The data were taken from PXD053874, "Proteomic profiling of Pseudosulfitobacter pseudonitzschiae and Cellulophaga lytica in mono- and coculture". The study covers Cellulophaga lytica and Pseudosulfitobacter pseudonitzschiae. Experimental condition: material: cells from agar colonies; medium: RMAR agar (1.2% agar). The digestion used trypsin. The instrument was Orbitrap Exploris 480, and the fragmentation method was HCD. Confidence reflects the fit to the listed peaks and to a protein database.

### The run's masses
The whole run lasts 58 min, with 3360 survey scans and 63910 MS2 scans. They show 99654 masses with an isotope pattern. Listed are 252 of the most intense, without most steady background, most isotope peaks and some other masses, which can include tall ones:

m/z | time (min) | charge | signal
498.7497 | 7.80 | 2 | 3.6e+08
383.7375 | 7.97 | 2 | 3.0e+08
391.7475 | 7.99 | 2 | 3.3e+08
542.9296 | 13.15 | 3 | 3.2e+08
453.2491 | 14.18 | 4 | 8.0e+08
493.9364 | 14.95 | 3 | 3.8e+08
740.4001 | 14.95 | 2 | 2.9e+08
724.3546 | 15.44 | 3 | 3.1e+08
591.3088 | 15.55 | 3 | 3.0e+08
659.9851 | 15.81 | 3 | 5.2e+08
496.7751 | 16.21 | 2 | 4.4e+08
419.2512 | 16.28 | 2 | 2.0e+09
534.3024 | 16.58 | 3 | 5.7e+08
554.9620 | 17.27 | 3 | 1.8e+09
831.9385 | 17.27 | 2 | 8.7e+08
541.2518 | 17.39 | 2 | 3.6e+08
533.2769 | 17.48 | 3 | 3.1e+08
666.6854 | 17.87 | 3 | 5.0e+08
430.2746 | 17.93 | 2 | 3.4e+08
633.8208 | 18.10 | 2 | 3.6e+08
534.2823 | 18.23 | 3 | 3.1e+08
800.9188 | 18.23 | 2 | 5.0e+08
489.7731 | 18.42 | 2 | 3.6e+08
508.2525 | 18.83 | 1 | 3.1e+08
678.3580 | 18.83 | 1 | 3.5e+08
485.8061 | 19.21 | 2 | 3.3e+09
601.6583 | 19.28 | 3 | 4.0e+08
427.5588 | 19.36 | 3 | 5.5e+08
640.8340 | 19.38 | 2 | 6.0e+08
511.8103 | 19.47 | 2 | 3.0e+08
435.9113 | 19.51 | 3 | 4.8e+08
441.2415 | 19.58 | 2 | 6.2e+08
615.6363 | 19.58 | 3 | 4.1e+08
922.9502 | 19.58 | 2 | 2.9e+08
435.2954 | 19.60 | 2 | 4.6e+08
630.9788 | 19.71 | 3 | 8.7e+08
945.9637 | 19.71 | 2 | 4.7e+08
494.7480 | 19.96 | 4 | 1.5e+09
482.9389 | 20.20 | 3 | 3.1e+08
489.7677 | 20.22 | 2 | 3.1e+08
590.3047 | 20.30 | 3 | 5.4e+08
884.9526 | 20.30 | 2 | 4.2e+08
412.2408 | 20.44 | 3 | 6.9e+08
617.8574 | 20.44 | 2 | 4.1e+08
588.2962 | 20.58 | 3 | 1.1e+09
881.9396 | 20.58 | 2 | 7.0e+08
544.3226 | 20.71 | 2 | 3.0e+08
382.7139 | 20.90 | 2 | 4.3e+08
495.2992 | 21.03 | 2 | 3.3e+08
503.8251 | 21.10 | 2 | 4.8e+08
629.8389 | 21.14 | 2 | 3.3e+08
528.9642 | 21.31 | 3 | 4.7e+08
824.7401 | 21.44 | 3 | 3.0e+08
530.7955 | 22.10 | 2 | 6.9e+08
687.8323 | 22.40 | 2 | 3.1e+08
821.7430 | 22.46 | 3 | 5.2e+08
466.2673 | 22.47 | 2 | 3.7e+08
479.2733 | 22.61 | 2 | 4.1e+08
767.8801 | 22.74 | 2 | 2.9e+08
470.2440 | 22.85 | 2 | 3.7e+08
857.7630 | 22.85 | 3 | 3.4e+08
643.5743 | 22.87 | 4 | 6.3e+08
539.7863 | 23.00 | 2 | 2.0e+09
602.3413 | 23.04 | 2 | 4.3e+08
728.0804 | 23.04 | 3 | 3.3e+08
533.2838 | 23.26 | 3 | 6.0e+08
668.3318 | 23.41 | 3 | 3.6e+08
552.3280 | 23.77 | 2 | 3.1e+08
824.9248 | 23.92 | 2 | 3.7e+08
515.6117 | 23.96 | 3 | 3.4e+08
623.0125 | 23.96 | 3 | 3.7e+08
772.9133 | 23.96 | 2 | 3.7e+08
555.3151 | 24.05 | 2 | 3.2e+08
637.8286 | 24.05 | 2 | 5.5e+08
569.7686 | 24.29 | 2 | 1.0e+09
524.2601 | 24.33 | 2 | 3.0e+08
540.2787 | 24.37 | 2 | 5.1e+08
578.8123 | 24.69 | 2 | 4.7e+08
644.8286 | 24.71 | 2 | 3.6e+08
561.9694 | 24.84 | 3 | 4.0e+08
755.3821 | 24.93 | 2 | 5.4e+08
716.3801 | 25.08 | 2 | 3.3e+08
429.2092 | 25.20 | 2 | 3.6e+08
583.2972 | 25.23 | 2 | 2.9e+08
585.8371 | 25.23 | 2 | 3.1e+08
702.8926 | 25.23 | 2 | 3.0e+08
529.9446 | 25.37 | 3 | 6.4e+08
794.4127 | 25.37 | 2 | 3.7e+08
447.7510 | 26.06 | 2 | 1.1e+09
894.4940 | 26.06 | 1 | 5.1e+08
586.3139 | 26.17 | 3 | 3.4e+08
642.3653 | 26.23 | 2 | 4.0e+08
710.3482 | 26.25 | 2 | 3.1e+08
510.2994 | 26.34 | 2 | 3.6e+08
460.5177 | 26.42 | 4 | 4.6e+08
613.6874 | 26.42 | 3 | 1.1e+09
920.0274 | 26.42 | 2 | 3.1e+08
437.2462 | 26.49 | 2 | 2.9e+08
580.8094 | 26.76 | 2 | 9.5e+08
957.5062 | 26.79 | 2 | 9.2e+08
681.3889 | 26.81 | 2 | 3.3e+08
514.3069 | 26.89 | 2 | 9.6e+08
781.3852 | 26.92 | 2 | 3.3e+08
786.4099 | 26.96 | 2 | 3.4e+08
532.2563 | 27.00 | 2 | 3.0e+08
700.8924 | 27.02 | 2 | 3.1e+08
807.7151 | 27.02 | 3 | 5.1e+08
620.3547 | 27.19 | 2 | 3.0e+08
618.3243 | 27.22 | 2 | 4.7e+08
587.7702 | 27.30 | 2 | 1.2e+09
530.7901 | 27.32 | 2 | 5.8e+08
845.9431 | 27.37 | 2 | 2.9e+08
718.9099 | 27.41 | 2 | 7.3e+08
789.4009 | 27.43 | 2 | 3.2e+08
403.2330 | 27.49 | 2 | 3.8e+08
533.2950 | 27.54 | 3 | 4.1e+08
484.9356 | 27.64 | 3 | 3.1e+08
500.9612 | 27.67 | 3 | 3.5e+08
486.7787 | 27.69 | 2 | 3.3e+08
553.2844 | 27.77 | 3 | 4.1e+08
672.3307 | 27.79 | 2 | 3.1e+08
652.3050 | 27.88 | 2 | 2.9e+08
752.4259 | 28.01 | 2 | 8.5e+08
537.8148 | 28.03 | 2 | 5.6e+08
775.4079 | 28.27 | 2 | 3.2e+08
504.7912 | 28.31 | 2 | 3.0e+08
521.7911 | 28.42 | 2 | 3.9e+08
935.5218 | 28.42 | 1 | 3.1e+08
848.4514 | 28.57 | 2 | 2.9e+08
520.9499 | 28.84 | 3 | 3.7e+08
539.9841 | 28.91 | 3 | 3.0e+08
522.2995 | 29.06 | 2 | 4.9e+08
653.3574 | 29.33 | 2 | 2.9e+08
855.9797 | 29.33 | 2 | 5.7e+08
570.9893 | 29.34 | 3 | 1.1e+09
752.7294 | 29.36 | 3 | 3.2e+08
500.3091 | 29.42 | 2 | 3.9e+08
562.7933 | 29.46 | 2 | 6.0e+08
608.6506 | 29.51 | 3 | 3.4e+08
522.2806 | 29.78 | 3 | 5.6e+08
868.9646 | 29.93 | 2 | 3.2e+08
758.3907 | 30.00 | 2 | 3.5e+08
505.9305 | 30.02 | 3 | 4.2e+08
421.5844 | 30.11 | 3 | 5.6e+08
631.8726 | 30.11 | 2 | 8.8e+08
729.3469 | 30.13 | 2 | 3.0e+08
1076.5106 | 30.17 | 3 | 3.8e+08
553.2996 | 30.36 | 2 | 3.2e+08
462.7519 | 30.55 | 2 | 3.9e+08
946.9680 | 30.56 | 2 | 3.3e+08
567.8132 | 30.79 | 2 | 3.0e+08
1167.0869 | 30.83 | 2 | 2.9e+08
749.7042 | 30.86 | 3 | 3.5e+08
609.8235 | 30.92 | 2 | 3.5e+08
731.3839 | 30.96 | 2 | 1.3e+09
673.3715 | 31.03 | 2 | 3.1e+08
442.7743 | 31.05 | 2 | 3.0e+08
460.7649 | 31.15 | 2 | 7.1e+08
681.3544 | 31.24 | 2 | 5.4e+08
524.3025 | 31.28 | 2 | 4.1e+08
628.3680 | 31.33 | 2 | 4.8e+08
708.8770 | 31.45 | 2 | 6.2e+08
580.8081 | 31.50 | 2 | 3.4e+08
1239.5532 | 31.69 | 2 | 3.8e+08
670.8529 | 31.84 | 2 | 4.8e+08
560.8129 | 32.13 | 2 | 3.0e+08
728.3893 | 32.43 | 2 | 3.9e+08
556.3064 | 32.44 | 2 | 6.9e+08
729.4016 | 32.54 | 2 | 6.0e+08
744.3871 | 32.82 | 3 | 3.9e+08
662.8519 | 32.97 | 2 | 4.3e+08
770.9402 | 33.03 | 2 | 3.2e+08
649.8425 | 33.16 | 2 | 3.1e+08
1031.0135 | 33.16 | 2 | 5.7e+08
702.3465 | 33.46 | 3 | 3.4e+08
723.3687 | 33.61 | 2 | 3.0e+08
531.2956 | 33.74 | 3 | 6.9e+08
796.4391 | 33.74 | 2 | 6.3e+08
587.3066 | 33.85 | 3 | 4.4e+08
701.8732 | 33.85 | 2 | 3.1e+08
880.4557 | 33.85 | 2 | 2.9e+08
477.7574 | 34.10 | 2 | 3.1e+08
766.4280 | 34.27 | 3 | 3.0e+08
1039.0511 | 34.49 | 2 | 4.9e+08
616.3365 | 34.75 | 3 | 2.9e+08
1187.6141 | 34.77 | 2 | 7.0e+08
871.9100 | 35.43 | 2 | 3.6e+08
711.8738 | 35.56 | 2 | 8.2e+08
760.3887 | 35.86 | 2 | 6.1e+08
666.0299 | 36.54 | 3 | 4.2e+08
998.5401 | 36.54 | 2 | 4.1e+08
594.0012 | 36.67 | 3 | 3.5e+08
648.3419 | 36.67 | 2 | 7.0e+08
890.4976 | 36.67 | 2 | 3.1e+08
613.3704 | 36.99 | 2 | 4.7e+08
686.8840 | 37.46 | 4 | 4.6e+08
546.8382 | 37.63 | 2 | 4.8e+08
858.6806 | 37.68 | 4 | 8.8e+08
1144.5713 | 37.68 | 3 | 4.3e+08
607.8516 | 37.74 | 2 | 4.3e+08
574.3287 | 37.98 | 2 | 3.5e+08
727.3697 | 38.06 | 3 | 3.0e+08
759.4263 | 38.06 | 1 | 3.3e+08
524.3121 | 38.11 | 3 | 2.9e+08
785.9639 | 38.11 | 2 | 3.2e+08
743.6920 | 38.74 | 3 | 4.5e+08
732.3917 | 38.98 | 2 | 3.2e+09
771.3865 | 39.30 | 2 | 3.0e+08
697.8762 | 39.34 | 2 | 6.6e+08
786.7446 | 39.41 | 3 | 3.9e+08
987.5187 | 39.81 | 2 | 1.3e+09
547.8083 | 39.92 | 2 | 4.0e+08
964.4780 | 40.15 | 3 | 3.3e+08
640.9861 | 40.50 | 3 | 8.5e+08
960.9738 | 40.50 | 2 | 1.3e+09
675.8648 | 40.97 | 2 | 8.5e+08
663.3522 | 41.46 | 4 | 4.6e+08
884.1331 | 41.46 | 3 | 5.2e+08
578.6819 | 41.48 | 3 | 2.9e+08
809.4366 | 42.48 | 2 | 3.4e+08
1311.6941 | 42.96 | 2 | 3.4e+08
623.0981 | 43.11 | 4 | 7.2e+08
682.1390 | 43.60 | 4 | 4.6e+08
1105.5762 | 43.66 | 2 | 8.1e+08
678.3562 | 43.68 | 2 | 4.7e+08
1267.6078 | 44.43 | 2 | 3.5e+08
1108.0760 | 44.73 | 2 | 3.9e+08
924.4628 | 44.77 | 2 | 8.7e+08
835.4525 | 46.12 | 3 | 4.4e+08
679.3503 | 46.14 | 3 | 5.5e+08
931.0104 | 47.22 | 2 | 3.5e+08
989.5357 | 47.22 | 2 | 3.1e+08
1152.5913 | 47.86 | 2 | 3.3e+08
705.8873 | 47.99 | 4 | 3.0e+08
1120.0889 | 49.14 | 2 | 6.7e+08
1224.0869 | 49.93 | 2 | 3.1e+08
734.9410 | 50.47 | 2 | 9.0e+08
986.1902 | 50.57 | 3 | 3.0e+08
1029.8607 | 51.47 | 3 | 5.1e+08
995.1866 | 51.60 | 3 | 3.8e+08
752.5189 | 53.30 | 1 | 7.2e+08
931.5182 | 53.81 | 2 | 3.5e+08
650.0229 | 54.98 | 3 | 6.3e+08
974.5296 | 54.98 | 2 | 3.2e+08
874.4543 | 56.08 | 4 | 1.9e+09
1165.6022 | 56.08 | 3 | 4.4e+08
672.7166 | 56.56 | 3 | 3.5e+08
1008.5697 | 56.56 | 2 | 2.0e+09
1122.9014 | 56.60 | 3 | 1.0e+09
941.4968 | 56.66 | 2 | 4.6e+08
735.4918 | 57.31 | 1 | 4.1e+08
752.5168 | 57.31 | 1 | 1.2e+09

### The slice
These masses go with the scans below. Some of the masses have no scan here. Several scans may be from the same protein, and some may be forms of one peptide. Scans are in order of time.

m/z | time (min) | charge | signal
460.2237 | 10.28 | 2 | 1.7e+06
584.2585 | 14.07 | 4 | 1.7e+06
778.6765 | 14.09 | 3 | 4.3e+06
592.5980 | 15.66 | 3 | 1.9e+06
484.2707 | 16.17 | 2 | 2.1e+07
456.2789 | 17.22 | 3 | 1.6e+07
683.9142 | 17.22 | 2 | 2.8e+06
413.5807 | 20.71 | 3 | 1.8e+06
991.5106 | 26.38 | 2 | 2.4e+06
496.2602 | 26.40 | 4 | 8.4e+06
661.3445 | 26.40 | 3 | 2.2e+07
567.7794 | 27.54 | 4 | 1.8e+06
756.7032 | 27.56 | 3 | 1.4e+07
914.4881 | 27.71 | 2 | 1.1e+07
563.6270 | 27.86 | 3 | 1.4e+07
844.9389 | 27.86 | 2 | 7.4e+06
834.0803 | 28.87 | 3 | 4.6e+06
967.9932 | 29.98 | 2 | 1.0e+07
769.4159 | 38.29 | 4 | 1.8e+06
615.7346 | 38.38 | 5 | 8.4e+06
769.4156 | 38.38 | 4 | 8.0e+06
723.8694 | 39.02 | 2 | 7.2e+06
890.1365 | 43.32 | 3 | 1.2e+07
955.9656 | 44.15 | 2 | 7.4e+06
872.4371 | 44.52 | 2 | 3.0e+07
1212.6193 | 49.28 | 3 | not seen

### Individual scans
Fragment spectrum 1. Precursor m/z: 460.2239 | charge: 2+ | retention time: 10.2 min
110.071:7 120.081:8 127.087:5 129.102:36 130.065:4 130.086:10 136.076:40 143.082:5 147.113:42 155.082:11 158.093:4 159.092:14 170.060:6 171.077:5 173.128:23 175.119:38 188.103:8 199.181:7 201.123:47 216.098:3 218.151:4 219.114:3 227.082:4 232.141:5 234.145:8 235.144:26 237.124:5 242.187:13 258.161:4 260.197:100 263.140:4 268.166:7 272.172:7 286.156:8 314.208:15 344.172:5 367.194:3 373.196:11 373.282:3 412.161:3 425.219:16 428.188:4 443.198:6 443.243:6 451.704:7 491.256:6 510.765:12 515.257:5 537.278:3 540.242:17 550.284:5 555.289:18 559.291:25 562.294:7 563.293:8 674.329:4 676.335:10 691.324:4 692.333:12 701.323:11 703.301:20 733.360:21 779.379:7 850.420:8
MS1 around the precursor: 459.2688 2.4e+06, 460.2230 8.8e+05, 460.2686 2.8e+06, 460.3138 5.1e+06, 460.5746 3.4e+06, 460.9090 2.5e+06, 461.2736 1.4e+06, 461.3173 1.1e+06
First choice: WGNAQSTR [90%]
Source protein: Glycosyl hydrolase BNR repeat-containing protein (Celly_1400, F0RHW3)
Peak assignments:
175.119	y1
491.256	y4
562.294	y5
676.335	y6
733.360	y7
158.093	y1-NH3
237.124	y4-H2O²⁺
412.161	b4-NH3
451.704	precursor-NH3²⁺
159.092	immonium W

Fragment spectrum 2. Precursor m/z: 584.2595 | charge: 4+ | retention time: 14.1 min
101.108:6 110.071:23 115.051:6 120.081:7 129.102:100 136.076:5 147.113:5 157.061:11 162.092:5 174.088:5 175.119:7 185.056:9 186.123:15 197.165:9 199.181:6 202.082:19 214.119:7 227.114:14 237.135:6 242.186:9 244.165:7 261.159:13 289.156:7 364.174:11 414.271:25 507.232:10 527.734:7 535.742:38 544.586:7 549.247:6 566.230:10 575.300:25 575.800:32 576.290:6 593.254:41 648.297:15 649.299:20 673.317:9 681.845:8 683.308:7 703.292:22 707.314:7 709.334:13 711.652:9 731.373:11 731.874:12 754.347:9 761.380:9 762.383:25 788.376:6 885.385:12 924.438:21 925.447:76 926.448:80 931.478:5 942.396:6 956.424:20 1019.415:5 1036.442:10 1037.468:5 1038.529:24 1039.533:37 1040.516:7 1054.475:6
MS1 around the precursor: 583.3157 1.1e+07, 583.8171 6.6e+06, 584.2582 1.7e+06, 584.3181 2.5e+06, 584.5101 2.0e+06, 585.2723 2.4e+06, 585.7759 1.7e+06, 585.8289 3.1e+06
First choice: SNDGGKTFDNIDGPNVHSDHHA [90%]
Source protein: Glycosyl hydrolase BNR repeat-containing protein (Celly_1400, F0RHW3)
Peak assignments:
227.114	y2
364.174	y3
566.230	y5
703.292	y6
507.232	y9²⁺
535.742	y10²⁺
593.254	y11²⁺
673.317	y19³⁺
711.652	y20³⁺
202.082	b2
1036.442	b10
1054.475	b20²⁺
185.056	b2-NH3
1019.415	b10-NH3
174.088	a2
101.108	immonium K
110.071	immonium H
120.081	immonium F

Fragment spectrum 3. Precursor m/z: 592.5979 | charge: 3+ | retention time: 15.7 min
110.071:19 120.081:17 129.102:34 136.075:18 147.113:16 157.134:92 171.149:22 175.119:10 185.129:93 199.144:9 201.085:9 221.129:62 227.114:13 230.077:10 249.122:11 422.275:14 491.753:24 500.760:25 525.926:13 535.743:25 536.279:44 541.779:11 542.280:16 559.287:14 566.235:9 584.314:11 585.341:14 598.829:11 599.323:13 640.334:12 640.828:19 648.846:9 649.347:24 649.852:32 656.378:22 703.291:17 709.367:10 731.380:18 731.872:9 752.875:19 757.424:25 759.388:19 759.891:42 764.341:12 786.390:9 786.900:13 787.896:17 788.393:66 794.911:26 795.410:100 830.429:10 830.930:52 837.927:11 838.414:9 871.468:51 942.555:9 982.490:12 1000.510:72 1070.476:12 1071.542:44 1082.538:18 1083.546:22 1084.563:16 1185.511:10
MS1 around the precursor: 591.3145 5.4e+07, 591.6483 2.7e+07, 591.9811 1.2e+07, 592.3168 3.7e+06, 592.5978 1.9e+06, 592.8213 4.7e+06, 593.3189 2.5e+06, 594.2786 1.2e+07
Relative to scan 2, this peptide measures about 558.24 Da lighter. The peaks in common include that scan's y2, y5, y6 and y10²⁺.
First choice: TFDNIDGPNVHSDHHA [80%] / another sequence or form [20%]
Source protein: Glycosyl hydrolase BNR repeat-containing protein (Celly_1400, F0RHW3), if the peptide is right
Peak assignments:
227.114	y2
566.235	y5
703.291	y6
1070.476	y10
535.743	y10²⁺
1185.511	y11
764.341	y14²⁺
249.122	b2
221.129	a2
110.071	immonium H
120.081	immonium F

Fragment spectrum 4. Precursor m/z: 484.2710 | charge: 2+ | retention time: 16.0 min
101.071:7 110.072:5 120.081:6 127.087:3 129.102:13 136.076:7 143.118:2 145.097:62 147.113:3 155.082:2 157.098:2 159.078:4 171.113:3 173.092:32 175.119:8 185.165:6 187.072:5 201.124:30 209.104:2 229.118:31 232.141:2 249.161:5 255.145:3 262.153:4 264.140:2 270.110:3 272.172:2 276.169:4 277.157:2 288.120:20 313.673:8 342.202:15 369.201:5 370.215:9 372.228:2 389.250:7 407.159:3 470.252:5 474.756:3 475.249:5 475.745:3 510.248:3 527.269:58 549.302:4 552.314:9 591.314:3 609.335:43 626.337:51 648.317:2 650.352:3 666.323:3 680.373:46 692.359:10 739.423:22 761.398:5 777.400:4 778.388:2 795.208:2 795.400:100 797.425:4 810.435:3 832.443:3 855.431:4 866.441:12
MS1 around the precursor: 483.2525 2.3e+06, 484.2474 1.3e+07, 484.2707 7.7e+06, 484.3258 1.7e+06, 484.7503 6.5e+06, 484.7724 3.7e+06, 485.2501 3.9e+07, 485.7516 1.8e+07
First choice: DLLVGTHGR [99%]
Source protein: Glycosyl hydrolase BNR repeat-containing protein (Celly_1400, F0RHW3)
Peak assignments:
175.119	y1
232.141	y2
369.201	y3
470.252	y4
527.269	y5
264.140	y5²⁺
626.337	y6
313.673	y6²⁺
739.423	y7
370.215	y7²⁺
229.118	b2
342.202	b3
510.248	y5-NH3
201.124	a2
110.072	immonium H
Probably co-isolated: TADAGYLTR (2+, m/z 484.25): b2 173.092, y2 276.169, b3 288.120, y3 389.250, y4 552.314, y5 609.335, y6 680.373, y7 795.400, y8 866.441

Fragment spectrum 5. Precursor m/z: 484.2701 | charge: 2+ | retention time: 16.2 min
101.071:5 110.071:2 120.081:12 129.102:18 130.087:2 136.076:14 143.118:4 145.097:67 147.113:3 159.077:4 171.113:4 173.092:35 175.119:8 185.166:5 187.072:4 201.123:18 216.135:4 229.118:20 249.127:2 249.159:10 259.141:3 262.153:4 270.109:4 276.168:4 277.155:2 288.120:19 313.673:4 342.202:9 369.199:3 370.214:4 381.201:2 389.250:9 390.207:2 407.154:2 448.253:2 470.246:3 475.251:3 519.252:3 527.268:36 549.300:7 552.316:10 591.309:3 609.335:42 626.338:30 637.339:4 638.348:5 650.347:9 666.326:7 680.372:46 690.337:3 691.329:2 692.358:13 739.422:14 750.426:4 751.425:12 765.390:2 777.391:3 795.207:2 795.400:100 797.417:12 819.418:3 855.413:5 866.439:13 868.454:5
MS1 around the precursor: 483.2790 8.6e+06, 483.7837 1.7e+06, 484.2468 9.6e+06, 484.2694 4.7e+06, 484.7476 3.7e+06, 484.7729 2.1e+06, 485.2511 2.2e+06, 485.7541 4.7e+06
Same precursor as scan 4 and at about the same time. Recurring here: scan 4's y1, y3, y4, y5, y6, y6²⁺, y7 and y7²⁺.
First choice: DLLVGTHGR [99%]
Source protein: Glycosyl hydrolase BNR repeat-containing protein (Celly_1400, F0RHW3)
Peak assignments:
175.119	y1
369.199	y3
470.246	y4
527.268	y5
626.338	y6
313.673	y6²⁺
739.422	y7
370.214	y7²⁺
229.118	b2
342.202	b3
201.123	a2
110.071	immonium H
Probably co-isolated: TADAGYLTR (2+, m/z 484.25): b2 173.092, y2 276.168, b3 288.120, y3 389.250, y4 552.316, y5 609.335, y6 680.372, y7 795.400, y8 866.439

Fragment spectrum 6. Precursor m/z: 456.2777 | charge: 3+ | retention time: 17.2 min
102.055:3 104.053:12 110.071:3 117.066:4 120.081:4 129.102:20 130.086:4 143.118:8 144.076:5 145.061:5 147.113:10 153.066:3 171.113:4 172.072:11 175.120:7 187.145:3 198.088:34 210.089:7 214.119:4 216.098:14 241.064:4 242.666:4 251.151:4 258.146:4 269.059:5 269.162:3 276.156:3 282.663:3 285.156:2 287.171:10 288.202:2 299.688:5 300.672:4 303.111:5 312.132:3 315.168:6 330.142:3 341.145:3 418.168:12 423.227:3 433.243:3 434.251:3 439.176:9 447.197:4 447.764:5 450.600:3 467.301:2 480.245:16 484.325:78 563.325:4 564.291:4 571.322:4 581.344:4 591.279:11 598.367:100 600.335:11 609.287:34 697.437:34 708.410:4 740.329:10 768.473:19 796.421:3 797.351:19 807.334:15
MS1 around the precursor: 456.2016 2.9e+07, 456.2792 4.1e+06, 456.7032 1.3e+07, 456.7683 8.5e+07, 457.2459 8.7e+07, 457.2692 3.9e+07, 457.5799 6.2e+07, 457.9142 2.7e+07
First choice: KLHLFKPENIK [90%]
Source protein: Glycosyl hydrolase BNR repeat-containing protein (Celly_1400, F0RHW3)
Peak assignments:
147.113	y1
600.335	y5
300.672	y5²⁺
563.325	y9²⁺
129.102	y1-H2O
130.086	y1-NH3
450.600	precursor-NH3³⁺
102.055	immonium E
110.071	immonium H
120.081	immonium F
Probably co-isolated: GSAVNPVLR (2+, m/z 456.77): b2 145.061, y1 175.120, b3 216.098, y2 288.202, b4 315.168, y4 484.325, y5 598.367, y6 697.437, y7 768.473

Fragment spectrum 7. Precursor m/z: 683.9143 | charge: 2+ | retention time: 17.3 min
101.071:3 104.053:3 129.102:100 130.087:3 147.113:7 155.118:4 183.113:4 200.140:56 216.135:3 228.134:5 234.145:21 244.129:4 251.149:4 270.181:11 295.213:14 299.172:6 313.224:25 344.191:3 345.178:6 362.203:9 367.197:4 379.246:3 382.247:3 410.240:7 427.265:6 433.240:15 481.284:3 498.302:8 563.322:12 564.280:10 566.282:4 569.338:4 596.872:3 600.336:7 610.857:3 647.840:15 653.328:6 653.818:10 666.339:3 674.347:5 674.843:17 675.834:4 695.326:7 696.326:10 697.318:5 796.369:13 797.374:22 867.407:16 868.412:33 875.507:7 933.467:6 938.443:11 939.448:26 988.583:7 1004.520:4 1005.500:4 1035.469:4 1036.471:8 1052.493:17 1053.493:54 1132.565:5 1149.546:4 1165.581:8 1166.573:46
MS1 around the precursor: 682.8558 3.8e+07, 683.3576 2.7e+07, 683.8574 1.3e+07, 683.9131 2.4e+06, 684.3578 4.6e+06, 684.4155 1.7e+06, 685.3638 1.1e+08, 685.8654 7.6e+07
The same neutral mass as scan 6, at another charge and at about the same time. The peaks in common include that scan's y1, y5 and y9²⁺.
First choice: KLHLFKPENIK [90%]
Source protein: Glycosyl hydrolase BNR repeat-containing protein (Celly_1400, F0RHW3)
Peak assignments:
147.113	y1
600.336	y5
875.507	y7
988.583	y8
563.322	y9²⁺
379.246	b3
610.857	b10²⁺
129.102	y1-H2O
130.087	y1-NH3
Probably co-isolated: AKINAATMMAQSK (2+, m/z 682.86): b2 200.140, y2 234.145, b3 313.224, y3 362.203, b4 427.265, y4 433.240, b5 498.302, y5 564.280, b6 569.338, y6 695.326, y7 796.369, y8 867.407, y9 938.443, y10 1052.493

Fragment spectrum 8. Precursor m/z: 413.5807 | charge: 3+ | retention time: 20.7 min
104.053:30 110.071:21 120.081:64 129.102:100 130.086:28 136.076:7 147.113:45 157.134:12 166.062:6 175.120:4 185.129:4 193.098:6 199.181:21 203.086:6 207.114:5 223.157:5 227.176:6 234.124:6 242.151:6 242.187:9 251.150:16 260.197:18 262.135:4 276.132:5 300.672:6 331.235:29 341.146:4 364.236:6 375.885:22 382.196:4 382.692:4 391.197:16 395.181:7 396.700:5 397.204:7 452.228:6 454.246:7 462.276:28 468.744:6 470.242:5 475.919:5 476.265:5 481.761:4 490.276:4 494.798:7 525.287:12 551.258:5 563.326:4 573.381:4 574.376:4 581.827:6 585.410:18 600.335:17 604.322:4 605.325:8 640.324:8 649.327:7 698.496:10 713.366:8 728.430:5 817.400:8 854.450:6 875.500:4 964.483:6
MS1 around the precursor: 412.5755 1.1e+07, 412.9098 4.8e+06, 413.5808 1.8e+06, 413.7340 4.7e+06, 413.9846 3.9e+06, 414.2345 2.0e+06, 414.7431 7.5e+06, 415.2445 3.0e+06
Relative to scan 6, the neutral mass is about 128.09 Da lighter. Recurring here: scan 6's y1, y5, y5²⁺ and y9²⁺.
First choice: LHLFKPENIK [99%]
Source protein: Glycosyl hydrolase BNR repeat-containing protein (Celly_1400, F0RHW3)
Peak assignments:
147.113	y1
260.197	y2
600.335	y5
300.672	y5²⁺
728.430	y6
875.500	y7
494.798	y8²⁺
563.326	y9²⁺
375.885	y9³⁺
251.150	b2
364.236	b3
490.276	b8²⁺
129.102	y1-H2O
130.086	y1-NH3
242.187	y2-H2O
481.761	b8-NH3²⁺
223.157	a2
341.146	PEN internal
110.071	immonium H
120.081	immonium F

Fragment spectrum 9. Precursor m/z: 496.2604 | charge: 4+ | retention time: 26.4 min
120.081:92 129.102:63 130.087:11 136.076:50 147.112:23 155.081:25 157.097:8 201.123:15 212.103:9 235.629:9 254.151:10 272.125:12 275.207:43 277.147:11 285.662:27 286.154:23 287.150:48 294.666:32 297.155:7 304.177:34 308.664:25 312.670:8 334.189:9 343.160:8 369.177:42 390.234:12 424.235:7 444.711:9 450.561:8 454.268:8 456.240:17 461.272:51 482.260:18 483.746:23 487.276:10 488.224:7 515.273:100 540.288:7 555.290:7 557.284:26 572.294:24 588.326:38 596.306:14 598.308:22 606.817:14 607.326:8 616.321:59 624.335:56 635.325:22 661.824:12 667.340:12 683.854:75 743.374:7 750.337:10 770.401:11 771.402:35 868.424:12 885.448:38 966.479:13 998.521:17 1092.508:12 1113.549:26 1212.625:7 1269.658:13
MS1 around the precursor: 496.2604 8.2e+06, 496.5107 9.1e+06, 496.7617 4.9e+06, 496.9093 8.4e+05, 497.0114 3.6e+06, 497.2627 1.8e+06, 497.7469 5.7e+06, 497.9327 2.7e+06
First choice: FRPNTPGVDINFYADKK [99%]
Source protein: Glycosyl hydrolase BNR repeat-containing protein (Celly_1400, F0RHW3)
Peak assignments:
147.112	y1
275.207	y2
390.234	y3
461.272	y4
624.335	y5
312.670	y5²⁺
771.402	y6
885.448	y7
998.521	y8
1113.549	y9
557.284	y9²⁺
1212.625	y10
606.817	y10²⁺
1269.658	y11
635.325	y11²⁺
683.854	y12²⁺
456.240	y12³⁺
304.177	b2
515.273	b4
616.321	b5
308.664	b5²⁺
770.401	b7
129.102	y1-H2O
130.087	y1-NH3
868.424	y7-NH3
287.150	b2-NH3
598.308	b5-H2O
966.479	b9-H2O
483.746	b9-H2O²⁺
540.288	b10-H2O²⁺
487.276	a4
588.326	a5
155.081	PG internal
157.097	GV internal
212.103	PN internal
254.151	PGV internal
272.125	GVD internal
343.160	DIN internal
369.177	PGVD internal
482.260	PGVDI internal
596.306	PGVDIN internal
120.081	immonium F
136.076	immonium Y

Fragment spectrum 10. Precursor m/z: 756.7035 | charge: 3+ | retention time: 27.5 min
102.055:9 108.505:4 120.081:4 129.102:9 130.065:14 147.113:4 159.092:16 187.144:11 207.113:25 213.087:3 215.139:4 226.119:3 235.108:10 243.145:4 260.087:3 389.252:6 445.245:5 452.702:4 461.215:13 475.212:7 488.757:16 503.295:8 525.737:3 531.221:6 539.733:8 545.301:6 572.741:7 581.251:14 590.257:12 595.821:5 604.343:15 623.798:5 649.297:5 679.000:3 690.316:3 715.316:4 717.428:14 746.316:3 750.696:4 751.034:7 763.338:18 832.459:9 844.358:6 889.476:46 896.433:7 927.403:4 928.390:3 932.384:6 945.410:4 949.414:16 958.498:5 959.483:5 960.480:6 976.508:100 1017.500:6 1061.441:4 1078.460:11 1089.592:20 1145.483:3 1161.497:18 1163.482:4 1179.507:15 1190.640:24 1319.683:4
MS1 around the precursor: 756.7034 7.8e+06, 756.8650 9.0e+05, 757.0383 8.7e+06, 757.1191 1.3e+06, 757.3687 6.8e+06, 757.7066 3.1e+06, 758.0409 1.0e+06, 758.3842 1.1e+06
First choice: SFNKGDNWETISGDLTNGGKK [99%]
Source protein: Glycosyl hydrolase BNR repeat-containing protein (Celly_1400, F0RHW3)
Peak assignments:
147.113	y1
389.252	y4
503.295	y5
604.343	y6
717.428	y7
832.459	y8
889.476	y9
445.245	y9²⁺
976.508	y10
488.757	y10²⁺
1089.592	y11
545.301	y11²⁺
1190.640	y12
595.821	y12²⁺
1319.683	y13
896.433	y17²⁺
960.480	y18²⁺
1017.500	y19²⁺
235.108	b2
649.297	b6
763.338	b7
949.414	b8
475.212	b8²⁺
1078.460	b9
539.733	b9²⁺
1179.507	b10
590.257	b10²⁺
690.316	b12²⁺
129.102	y1-H2O
958.498	y10-H2O
959.483	y10-NH3
746.316	b7-NH3
932.384	b8-NH3
1061.441	b9-NH3
531.221	b9-NH3²⁺
1161.497	b10-H2O
581.251	b10-H2O²⁺
207.113	a2
750.696	precursor-H2O³⁺
751.034	precursor-NH3³⁺
187.144	TI-CO internal
215.139	TI internal
243.145	NK internal
260.087	SGD internal
102.055	immonium E
120.081	immonium F
159.092	immonium W

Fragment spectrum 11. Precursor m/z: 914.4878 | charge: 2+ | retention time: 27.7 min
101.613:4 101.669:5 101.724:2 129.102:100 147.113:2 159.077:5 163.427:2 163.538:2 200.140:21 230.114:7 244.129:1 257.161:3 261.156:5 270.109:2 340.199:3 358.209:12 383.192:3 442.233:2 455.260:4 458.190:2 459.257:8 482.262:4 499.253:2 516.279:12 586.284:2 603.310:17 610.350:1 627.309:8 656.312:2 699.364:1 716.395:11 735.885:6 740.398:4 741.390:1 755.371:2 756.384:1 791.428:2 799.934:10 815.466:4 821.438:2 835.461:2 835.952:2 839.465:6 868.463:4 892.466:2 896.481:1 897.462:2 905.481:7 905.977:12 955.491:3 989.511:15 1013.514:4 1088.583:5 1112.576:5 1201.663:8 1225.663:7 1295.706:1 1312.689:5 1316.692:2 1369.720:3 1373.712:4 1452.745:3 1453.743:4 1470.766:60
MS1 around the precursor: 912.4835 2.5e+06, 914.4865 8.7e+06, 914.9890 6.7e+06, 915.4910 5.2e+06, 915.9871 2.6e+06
First choice: no reliable match

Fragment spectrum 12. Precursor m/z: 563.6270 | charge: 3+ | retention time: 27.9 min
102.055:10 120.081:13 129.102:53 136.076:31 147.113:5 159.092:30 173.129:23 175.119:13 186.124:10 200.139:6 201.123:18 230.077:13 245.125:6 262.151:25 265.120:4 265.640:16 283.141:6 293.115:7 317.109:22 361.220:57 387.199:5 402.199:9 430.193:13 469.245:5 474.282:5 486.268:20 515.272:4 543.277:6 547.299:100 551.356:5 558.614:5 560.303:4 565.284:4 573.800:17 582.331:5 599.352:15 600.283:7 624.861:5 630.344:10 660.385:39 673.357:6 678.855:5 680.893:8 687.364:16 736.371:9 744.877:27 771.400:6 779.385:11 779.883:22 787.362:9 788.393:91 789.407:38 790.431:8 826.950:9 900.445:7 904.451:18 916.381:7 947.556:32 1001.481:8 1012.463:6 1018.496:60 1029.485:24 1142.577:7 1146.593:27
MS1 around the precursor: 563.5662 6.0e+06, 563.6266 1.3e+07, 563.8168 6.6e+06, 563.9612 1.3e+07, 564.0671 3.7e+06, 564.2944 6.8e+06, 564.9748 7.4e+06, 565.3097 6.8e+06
First choice: ISDNLKNDELWVSR [99%]
Source protein: Glycosyl hydrolase BNR repeat-containing protein (Celly_1400, F0RHW3)
Peak assignments:
175.119	y1
262.151	y2
361.220	y3
547.299	y4
660.385	y5
904.451	y7
1018.496	y8
1146.593	y9
573.800	y9²⁺
630.344	y10²⁺
687.364	y11²⁺
744.877	y12²⁺
788.393	y13²⁺
201.123	b2
430.193	b4
543.277	b5
900.445	b8
1029.485	b9
1142.577	b10
245.125	y2-NH3
265.640	y4-NH3²⁺
565.284	y9-NH3²⁺
678.855	y11-NH3²⁺
736.371	y12-NH3²⁺
779.385	y13-H2O²⁺
779.883	y13-NH3²⁺
1012.463	b9-NH3
173.129	a2
402.199	a4
230.077	DN internal
317.109	SDN internal
102.055	immonium E
159.092	immonium W
Probably co-isolated: SKGNVLYELDGKPALDLYKK (4+, m/z 563.57): y1 147.113, b4 387.199, b5 486.268, y4 551.356, b6 599.352, y8 947.556

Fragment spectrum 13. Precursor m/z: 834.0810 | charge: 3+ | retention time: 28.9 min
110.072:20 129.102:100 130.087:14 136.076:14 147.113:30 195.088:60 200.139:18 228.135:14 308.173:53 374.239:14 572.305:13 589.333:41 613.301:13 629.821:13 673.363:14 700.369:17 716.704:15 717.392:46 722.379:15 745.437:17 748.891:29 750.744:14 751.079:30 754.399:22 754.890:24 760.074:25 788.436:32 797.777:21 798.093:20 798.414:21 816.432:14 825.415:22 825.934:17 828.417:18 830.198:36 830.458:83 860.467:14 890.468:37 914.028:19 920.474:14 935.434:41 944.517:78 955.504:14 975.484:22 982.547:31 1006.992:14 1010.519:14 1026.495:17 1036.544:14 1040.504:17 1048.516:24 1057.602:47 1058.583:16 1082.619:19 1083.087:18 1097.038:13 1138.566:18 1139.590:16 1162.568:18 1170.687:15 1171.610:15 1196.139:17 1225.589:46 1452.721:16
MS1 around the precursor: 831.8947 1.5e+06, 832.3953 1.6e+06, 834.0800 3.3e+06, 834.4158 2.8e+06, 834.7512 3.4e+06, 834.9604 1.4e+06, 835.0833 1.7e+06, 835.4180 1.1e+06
First choice: GHLINGNDGGINISYDDGKNWIK [99%]
Source protein: Glycosyl hydrolase BNR repeat-containing protein (Celly_1400, F0RHW3)
Peak assignments:
147.113	y1
745.437	y6
860.467	y7
975.484	y8
1138.566	y9
1225.589	y10
613.301	y10²⁺
1452.721	y12
1040.504	y19²⁺
1097.038	y20²⁺
195.088	b2
308.173	b3
935.434	b10
1048.516	b11
1162.568	b12
129.102	y1-H2O
130.087	y1-NH3
629.821	b13-NH3²⁺
828.417	precursor-NH3³⁺
228.135	GGI internal
110.072	immonium H
136.076	immonium Y

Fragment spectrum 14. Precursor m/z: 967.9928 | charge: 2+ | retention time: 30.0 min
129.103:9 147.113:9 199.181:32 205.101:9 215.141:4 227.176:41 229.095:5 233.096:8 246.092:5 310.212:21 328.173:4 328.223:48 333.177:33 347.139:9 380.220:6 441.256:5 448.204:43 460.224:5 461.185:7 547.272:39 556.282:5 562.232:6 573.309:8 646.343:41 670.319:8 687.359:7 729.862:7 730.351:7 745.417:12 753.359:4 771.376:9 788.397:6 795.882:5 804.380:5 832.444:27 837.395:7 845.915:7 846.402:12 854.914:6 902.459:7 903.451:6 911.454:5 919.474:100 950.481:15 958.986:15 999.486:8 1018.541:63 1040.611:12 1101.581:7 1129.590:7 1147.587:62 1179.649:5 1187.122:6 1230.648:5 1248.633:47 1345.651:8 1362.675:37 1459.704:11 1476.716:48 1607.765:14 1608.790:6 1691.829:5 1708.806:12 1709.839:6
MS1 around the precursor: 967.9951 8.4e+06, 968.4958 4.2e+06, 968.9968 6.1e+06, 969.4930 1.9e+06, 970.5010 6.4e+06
First choice: ILTMNNTEVSSVVVDGEK [99%]
Source protein: Glycosyl hydrolase BNR repeat-containing protein (Celly_1400, F0RHW3)
Peak assignments:
147.113	y1
333.177	y3
448.204	y4
547.272	y5
646.343	y6
745.417	y7
832.444	y8
919.474	y9
1018.541	y10
1147.587	y11
1248.633	y12
1362.675	y13
1476.716	y14
1607.765	y15
804.380	y15²⁺
1708.806	y16
854.914	y16²⁺
911.454	y17²⁺
227.176	b2
328.223	b3
573.309	b5
788.397	b7
129.103	y1-H2O
1345.651	y13-NH3
1459.704	y14-NH3
729.862	y14-H2O²⁺
730.351	y14-NH3²⁺
846.402	y16-NH3²⁺
310.212	b3-H2O
441.256	b4-H2O
556.282	b5-NH3
670.319	b6-NH3
771.376	b7-NH3
999.486	b9-NH3
199.181	a2
958.986	precursor-H2O²⁺
205.101	TM-CO internal
215.141	LT internal
229.095	NN internal
233.096	TM internal
246.092	MN internal
347.139	TMN internal
460.224	LTMN internal
461.185	TMNN internal

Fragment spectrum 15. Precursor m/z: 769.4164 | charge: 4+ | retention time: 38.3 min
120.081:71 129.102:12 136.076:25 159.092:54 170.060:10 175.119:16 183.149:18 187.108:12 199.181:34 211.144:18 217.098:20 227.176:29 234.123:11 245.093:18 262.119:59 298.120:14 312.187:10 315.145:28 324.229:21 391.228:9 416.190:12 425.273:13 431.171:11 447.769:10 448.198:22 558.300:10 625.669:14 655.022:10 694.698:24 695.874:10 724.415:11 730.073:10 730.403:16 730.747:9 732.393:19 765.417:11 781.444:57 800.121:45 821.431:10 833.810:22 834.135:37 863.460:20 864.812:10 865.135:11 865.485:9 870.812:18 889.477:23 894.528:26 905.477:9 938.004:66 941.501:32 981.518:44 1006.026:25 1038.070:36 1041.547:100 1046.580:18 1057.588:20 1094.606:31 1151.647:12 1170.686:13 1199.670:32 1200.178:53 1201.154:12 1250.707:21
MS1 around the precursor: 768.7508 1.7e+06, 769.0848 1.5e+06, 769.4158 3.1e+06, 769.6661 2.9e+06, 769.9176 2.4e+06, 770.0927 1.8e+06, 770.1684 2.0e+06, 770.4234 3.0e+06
First choice: FNWQTPILLSPHNQDILYLGGNKLHR [99%]
Source protein: Glycosyl hydrolase BNR repeat-containing protein (Celly_1400, F0RHW3)
Peak assignments:
175.119	y1
724.415	y6
781.444	y7
391.228	y7²⁺
894.528	y8
447.769	y8²⁺
1057.588	y9
1170.686	y10
889.477	y15²⁺
938.004	y16²⁺
625.669	y16³⁺
981.518	y17²⁺
1038.070	y18²⁺
1094.606	y19²⁺
730.073	y19³⁺
1199.670	y21²⁺
800.121	y21³⁺
833.810	y22³⁺
262.119	b2
448.198	b3
245.093	b2-NH3
431.171	b3-NH3
234.123	a2
183.149	PI-CO internal
199.181	IL-CO internal
211.144	PI internal
227.176	IL internal
315.145	WQ internal
324.229	PIL internal
416.190	WQT internal
425.273	TPIL internal
120.081	immonium F
136.076	immonium Y
159.092	immonium W
730.403	y19³⁺ 13C
1200.178	y21²⁺ 13C

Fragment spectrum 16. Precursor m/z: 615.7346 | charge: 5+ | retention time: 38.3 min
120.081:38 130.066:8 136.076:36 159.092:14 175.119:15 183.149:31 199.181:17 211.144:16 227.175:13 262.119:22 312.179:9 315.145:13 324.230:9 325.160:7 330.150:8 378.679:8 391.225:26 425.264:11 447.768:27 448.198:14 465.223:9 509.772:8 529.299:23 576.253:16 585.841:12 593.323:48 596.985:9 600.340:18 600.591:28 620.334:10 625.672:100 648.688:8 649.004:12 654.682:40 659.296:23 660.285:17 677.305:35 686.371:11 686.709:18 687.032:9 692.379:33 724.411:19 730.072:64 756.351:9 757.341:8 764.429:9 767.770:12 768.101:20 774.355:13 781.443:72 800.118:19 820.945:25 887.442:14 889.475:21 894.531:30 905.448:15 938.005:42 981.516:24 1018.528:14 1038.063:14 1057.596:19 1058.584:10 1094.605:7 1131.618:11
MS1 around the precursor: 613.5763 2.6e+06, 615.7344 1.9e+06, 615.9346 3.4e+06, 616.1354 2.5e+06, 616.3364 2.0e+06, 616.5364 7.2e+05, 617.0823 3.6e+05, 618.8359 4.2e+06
Same neutral mass as scan 15, in a different charge state and at about the same time. Recurring here: that scan's y15²⁺, y16²⁺, y16³⁺, y17²⁺, y18²⁺, y19²⁺, y19³⁺ and y21³⁺.
First choice: FNWQTPILLSPHNQDILYLGGNKLHR [99%]
Source protein: Glycosyl hydrolase BNR repeat-containing protein (Celly_1400, F0RHW3)
Peak assignments:
175.119	y1
312.179	y2
425.264	y3
781.443	y7
391.225	y7²⁺
894.531	y8
447.768	y8²⁺
1057.596	y9
529.299	y9²⁺
585.841	y10²⁺
820.945	y14²⁺
889.475	y15²⁺
593.323	y15³⁺
938.005	y16²⁺
625.672	y16³⁺
981.516	y17²⁺
654.682	y17³⁺
1038.063	y18²⁺
692.379	y18³⁺
1094.605	y19²⁺
730.072	y19³⁺
767.770	y20³⁺
800.118	y21³⁺
262.119	b2
448.198	b3
576.253	b4
677.305	b5
774.355	b6
887.442	b7
659.296	b5-H2O
660.285	b5-NH3
756.351	b6-H2O
183.149	PI-CO internal
199.181	IL-CO internal
211.144	PI internal
227.175	IL internal
315.145	WQ internal
324.230	PIL internal
120.081	immonium F
136.076	immonium Y
159.092	immonium W
768.101	y20³⁺ 13C

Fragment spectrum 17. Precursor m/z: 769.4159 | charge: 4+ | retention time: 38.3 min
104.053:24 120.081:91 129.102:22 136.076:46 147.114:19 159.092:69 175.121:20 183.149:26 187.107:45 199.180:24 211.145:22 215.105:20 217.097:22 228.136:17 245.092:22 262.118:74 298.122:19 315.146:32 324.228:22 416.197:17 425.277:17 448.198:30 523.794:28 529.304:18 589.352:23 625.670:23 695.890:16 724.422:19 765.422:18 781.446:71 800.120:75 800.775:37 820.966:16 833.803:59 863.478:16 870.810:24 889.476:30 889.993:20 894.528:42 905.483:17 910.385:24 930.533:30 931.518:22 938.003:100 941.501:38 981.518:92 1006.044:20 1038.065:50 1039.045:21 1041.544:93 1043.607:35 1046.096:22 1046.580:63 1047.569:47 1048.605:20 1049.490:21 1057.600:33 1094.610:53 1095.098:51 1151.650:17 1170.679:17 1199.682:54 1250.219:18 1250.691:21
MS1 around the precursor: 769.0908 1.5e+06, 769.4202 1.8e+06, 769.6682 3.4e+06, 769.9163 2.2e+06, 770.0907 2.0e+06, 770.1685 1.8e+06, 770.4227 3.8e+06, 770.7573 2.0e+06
The same precursor as scan 15 and at about the same time. Shared peaks include that scan's y16²⁺, y16³⁺, y17²⁺, y18²⁺, y19²⁺, y21²⁺, y21³⁺ and y22³⁺.
First choice: FNWQTPILLSPHNQDILYLGGNKLHR [99%]
Source protein: Glycosyl hydrolase BNR repeat-containing protein (Celly_1400, F0RHW3)
Peak assignments:
175.121	y1
724.422	y6
781.446	y7
894.528	y8
1057.600	y9
529.304	y9²⁺
1170.679	y10
889.476	y15²⁺
938.003	y16²⁺
625.670	y16³⁺
981.518	y17²⁺
1038.065	y18²⁺
1094.610	y19²⁺
1199.682	y21²⁺
800.120	y21³⁺
1250.219	y22²⁺
833.803	y22³⁺
262.118	b2
448.198	b3
245.092	b2-NH3
183.149	PI-CO internal
211.145	PI internal
228.136	LGG internal
315.146	WQ internal
324.228	PIL internal
416.197	WQT internal
425.277	TPIL internal
120.081	immonium F
136.076	immonium Y
159.092	immonium W

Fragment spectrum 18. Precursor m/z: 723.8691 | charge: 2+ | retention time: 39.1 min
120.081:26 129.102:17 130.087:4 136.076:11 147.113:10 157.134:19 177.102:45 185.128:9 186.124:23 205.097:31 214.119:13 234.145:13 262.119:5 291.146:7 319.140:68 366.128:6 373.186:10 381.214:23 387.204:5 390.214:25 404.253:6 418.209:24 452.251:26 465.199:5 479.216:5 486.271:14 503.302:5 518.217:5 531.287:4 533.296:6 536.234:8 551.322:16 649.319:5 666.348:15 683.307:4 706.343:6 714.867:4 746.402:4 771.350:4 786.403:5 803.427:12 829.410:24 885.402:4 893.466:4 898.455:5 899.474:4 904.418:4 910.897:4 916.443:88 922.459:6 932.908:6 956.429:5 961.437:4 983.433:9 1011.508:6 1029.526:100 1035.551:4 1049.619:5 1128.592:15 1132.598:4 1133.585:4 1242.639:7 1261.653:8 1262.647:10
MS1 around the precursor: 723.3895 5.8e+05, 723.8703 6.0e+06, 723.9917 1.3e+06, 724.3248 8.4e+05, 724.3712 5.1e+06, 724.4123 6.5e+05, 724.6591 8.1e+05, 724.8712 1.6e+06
First choice: GFNVLSYDVAFSK [99%]
Source protein: Glycosyl hydrolase BNR repeat-containing protein (Celly_1400, F0RHW3)
Peak assignments:
147.113	y1
234.145	y2
381.214	y3
452.251	y4
551.322	y5
666.348	y6
829.410	y7
916.443	y8
1029.526	y9
1128.592	y10
1242.639	y11
205.097	b2
319.140	b3
418.209	b4
129.102	y1-H2O
130.087	y1-NH3
649.319	y6-NH3
1011.508	y9-H2O
177.102	a2
291.146	a3
390.214	a4
714.867	precursor-H2O²⁺
186.124	NV-CO internal
214.119	NV internal
262.119	FN internal
366.128	SYD internal
465.199	SYDV internal
479.216	LSYD internal
120.081	immonium F
136.076	immonium Y

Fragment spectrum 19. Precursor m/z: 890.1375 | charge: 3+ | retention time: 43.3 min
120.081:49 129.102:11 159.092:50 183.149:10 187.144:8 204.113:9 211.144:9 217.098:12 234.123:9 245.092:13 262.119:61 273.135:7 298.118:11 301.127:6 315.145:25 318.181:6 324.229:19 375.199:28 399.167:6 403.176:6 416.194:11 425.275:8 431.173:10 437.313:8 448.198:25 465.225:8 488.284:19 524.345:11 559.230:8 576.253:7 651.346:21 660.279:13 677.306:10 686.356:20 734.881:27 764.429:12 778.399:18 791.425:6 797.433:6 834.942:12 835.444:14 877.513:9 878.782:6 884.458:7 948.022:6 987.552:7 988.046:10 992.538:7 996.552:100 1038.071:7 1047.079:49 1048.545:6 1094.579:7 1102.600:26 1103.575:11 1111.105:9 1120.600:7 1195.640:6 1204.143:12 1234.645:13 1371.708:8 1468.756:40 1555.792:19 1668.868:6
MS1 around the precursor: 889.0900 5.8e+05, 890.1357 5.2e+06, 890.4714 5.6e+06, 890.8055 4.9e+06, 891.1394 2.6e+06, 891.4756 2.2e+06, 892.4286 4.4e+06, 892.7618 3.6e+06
Against scan 17, this peptide measures about 406.24 Da lighter. The peaks in common include scan 17's b2 and b3. Moved by the same mass: scan 17's y6 to 318.181 (y3 here), y7 to 375.199 (y4 here), y8 to 488.284 (y5 here), y9 to 651.346 (y6 here), y10 to 764.429 (y7 here).
First choice: FNWQTPILLSPHNQDILYLGGNK [99%]
Source protein: Glycosyl hydrolase BNR repeat-containing protein (Celly_1400, F0RHW3)
Peak assignments:
318.181	y3
375.199	y4
488.284	y5
651.346	y6
764.429	y7
877.513	y8
992.538	y9
1120.600	y10
1234.645	y11
1371.708	y12
686.356	y12²⁺
1468.756	y13
734.881	y13²⁺
1555.792	y14
778.399	y14²⁺
1668.868	y15
834.942	y15²⁺
948.022	y17²⁺
996.552	y18²⁺
1047.079	y19²⁺
1111.105	y20²⁺
1204.143	y21²⁺
262.119	b2
448.198	b3
576.253	b4
677.306	b5
129.102	y1-H2O
1102.600	y10-H2O
1103.575	y10-NH3
987.552	y18-H2O²⁺
988.046	y18-NH3²⁺
1038.071	y19-H2O²⁺
245.092	b2-NH3
431.173	b3-NH3
559.230	b4-NH3
660.279	b5-NH3
234.123	a2
884.458	precursor-NH3³⁺
183.149	PI-CO internal
211.144	PI internal
273.135	NW-CO internal
301.127	NW internal
315.145	WQ internal
324.229	PIL internal
416.194	WQT internal
425.275	TPIL internal
437.313	PILL internal
524.345	PILLS internal
120.081	immonium F
159.092	immonium W
835.444	y15²⁺ 13C

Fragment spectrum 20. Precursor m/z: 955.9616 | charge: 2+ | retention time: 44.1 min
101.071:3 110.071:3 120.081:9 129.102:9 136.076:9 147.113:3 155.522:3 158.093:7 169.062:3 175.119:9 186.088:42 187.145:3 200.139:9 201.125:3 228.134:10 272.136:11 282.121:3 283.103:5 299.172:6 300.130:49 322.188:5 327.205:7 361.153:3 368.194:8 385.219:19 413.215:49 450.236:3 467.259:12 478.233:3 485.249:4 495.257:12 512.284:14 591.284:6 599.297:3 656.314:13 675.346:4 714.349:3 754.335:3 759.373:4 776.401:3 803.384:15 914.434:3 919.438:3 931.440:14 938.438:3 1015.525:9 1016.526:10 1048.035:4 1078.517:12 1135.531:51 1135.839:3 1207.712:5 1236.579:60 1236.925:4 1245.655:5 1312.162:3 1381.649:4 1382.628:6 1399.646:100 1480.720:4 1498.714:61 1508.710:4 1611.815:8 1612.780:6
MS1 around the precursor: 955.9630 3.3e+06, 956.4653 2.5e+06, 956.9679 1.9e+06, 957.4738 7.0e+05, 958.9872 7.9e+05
First choice: NANIVYTGFQFGNYFR [99%]
Source protein: Glycosyl hydrolase BNR repeat-containing protein (Celly_1400, F0RHW3)
Peak assignments:
175.119	y1
322.188	y2
485.249	y3
599.297	y4
656.314	y5
803.384	y6
931.440	y7
1078.517	y8
1135.531	y9
1236.579	y10
1399.646	y11
1498.714	y12
186.088	b2
300.130	b3
413.215	b4
512.284	b5
675.346	b6
776.401	b7
1382.628	y11-NH3
169.062	b2-NH3
282.121	b3-H2O
283.103	b3-NH3
495.257	b5-NH3
759.373	b7-NH3
158.093	a2
272.136	a3
385.219	a4
200.139	NI-CO internal
228.134	NI internal
299.172	ANI internal
327.205	NIV internal
101.071	immonium Q
120.081	immonium F
136.076	immonium Y

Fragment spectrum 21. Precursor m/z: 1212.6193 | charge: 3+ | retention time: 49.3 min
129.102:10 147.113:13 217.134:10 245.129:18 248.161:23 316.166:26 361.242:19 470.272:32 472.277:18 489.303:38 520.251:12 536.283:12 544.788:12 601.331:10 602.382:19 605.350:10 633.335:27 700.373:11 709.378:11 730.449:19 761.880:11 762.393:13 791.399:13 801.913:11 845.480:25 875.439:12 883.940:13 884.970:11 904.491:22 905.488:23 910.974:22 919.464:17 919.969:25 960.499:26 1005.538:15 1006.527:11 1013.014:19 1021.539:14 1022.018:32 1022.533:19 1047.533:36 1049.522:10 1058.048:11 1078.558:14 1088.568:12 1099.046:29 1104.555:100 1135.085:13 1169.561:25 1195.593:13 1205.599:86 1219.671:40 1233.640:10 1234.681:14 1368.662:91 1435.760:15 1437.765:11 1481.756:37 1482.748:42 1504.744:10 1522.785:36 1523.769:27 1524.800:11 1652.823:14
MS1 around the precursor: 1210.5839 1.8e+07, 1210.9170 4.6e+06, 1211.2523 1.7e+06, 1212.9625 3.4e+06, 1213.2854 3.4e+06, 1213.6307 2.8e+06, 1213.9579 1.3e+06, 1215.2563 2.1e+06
First choice: KGNVAYGTLTTISESPFAFGLLYTGSDDGAIQLTK [99%]
Source protein: Glycosyl hydrolase BNR repeat-containing protein (Celly_1400, F0RHW3)
Peak assignments:
147.113	y1
248.161	y2
361.242	y3
489.303	y4
602.382	y5
730.449	y7
845.480	y8
960.499	y9
1047.533	y10
1104.555	y11
1205.599	y12
1368.662	y13
1481.756	y14
470.272	b5
633.335	b6
791.399	b8
904.491	b9
1005.538	b10
1219.671	b12
1435.760	b14
1522.785	b15
761.880	b15²⁺
883.940	b17²⁺
919.464	b18²⁺
129.102	y1-H2O
472.277	y4-NH3
1088.568	b11-H2O
544.788	b11-H2O²⁺
601.331	b12-H2O²⁺
709.378	b14-H2O²⁺
1504.744	b15-H2O
801.913	b16-NH3²⁺
875.439	b17-NH3²⁺
1013.014	b20-NH3²⁺
217.134	PF-CO internal
245.129	PF internal
316.166	PFA internal
905.488	b9 13C
919.969	b18²⁺ 13C
1482.748	y14 13C

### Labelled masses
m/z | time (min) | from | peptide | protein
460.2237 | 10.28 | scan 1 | WGNAQSTR | Glycosyl hydrolase BNR repeat-containing protein (F0RHW3)
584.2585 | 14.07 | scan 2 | SNDGGKTFDNIDGPNVHSDHHA | Glycosyl hydrolase BNR repeat-containing protein (F0RHW3)
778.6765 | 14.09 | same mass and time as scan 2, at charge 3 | SNDGGKTFDNIDGPNVHSDHHA | Glycosyl hydrolase BNR repeat-containing protein (F0RHW3)
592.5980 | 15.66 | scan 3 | TFDNIDGPNVHSDHHA (uncertain) | Glycosyl hydrolase BNR repeat-containing protein (F0RHW3), if the peptide is right
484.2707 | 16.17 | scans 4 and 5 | DLLVGTHGR | Glycosyl hydrolase BNR repeat-containing protein (F0RHW3)
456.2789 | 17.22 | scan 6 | KLHLFKPENIK | Glycosyl hydrolase BNR repeat-containing protein (F0RHW3)
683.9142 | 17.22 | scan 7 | KLHLFKPENIK | Glycosyl hydrolase BNR repeat-containing protein (F0RHW3)
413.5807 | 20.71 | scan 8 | LHLFKPENIK | Glycosyl hydrolase BNR repeat-containing protein (F0RHW3)
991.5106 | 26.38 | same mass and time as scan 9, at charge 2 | FRPNTPGVDINFYADKK | Glycosyl hydrolase BNR repeat-containing protein (F0RHW3)
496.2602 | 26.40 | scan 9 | FRPNTPGVDINFYADKK | Glycosyl hydrolase BNR repeat-containing protein (F0RHW3)
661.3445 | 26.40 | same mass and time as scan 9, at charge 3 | FRPNTPGVDINFYADKK | Glycosyl hydrolase BNR repeat-containing protein (F0RHW3)
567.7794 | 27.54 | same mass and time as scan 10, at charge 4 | SFNKGDNWETISGDLTNGGKK | Glycosyl hydrolase BNR repeat-containing protein (F0RHW3)
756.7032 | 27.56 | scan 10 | SFNKGDNWETISGDLTNGGKK | Glycosyl hydrolase BNR repeat-containing protein (F0RHW3)
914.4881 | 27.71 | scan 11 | unassigned | -
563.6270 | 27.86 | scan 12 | ISDNLKNDELWVSR | Glycosyl hydrolase BNR repeat-containing protein (F0RHW3)
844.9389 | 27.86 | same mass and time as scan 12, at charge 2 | ISDNLKNDELWVSR | Glycosyl hydrolase BNR repeat-containing protein (F0RHW3)
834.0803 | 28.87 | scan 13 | GHLINGNDGGINISYDDGKNWIK | Glycosyl hydrolase BNR repeat-containing protein (F0RHW3)
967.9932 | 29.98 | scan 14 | ILTMNNTEVSSVVVDGEK | Glycosyl hydrolase BNR repeat-containing protein (F0RHW3)
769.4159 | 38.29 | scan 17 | FNWQTPILLSPHNQDILYLGGNKLHR | Glycosyl hydrolase BNR repeat-containing protein (F0RHW3)
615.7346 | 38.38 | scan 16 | FNWQTPILLSPHNQDILYLGGNKLHR | Glycosyl hydrolase BNR repeat-containing protein (F0RHW3)
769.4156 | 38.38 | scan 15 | FNWQTPILLSPHNQDILYLGGNKLHR | Glycosyl hydrolase BNR repeat-containing protein (F0RHW3)
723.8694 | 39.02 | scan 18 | GFNVLSYDVAFSK | Glycosyl hydrolase BNR repeat-containing protein (F0RHW3)
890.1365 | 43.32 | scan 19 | FNWQTPILLSPHNQDILYLGGNK | Glycosyl hydrolase BNR repeat-containing protein (F0RHW3)
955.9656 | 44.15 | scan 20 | NANIVYTGFQFGNYFR | Glycosyl hydrolase BNR repeat-containing protein (F0RHW3)
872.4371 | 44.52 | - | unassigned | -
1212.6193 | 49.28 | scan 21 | KGNVAYGTLTTISESPFAFGLLYTGSDDGAIQLTK | Glycosyl hydrolase BNR repeat-containing protein (F0RHW3)

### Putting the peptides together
- Scans 1, 2, 4, 5, 6, 7, 8, 9, 10, 12, 13, 14, 15, 16, 17, 18, 19, 20 and 21: 15 peptides of Glycosyl hydrolase BNR repeat-containing protein (Celly_1400, F0RHW3). These scans cover residues 427-448, 457-479, 548-563, 587-667, 676-689, 792-800, 821-831, 836-860 and 867-897 of its 944 residues. Scan 3 may belong here too.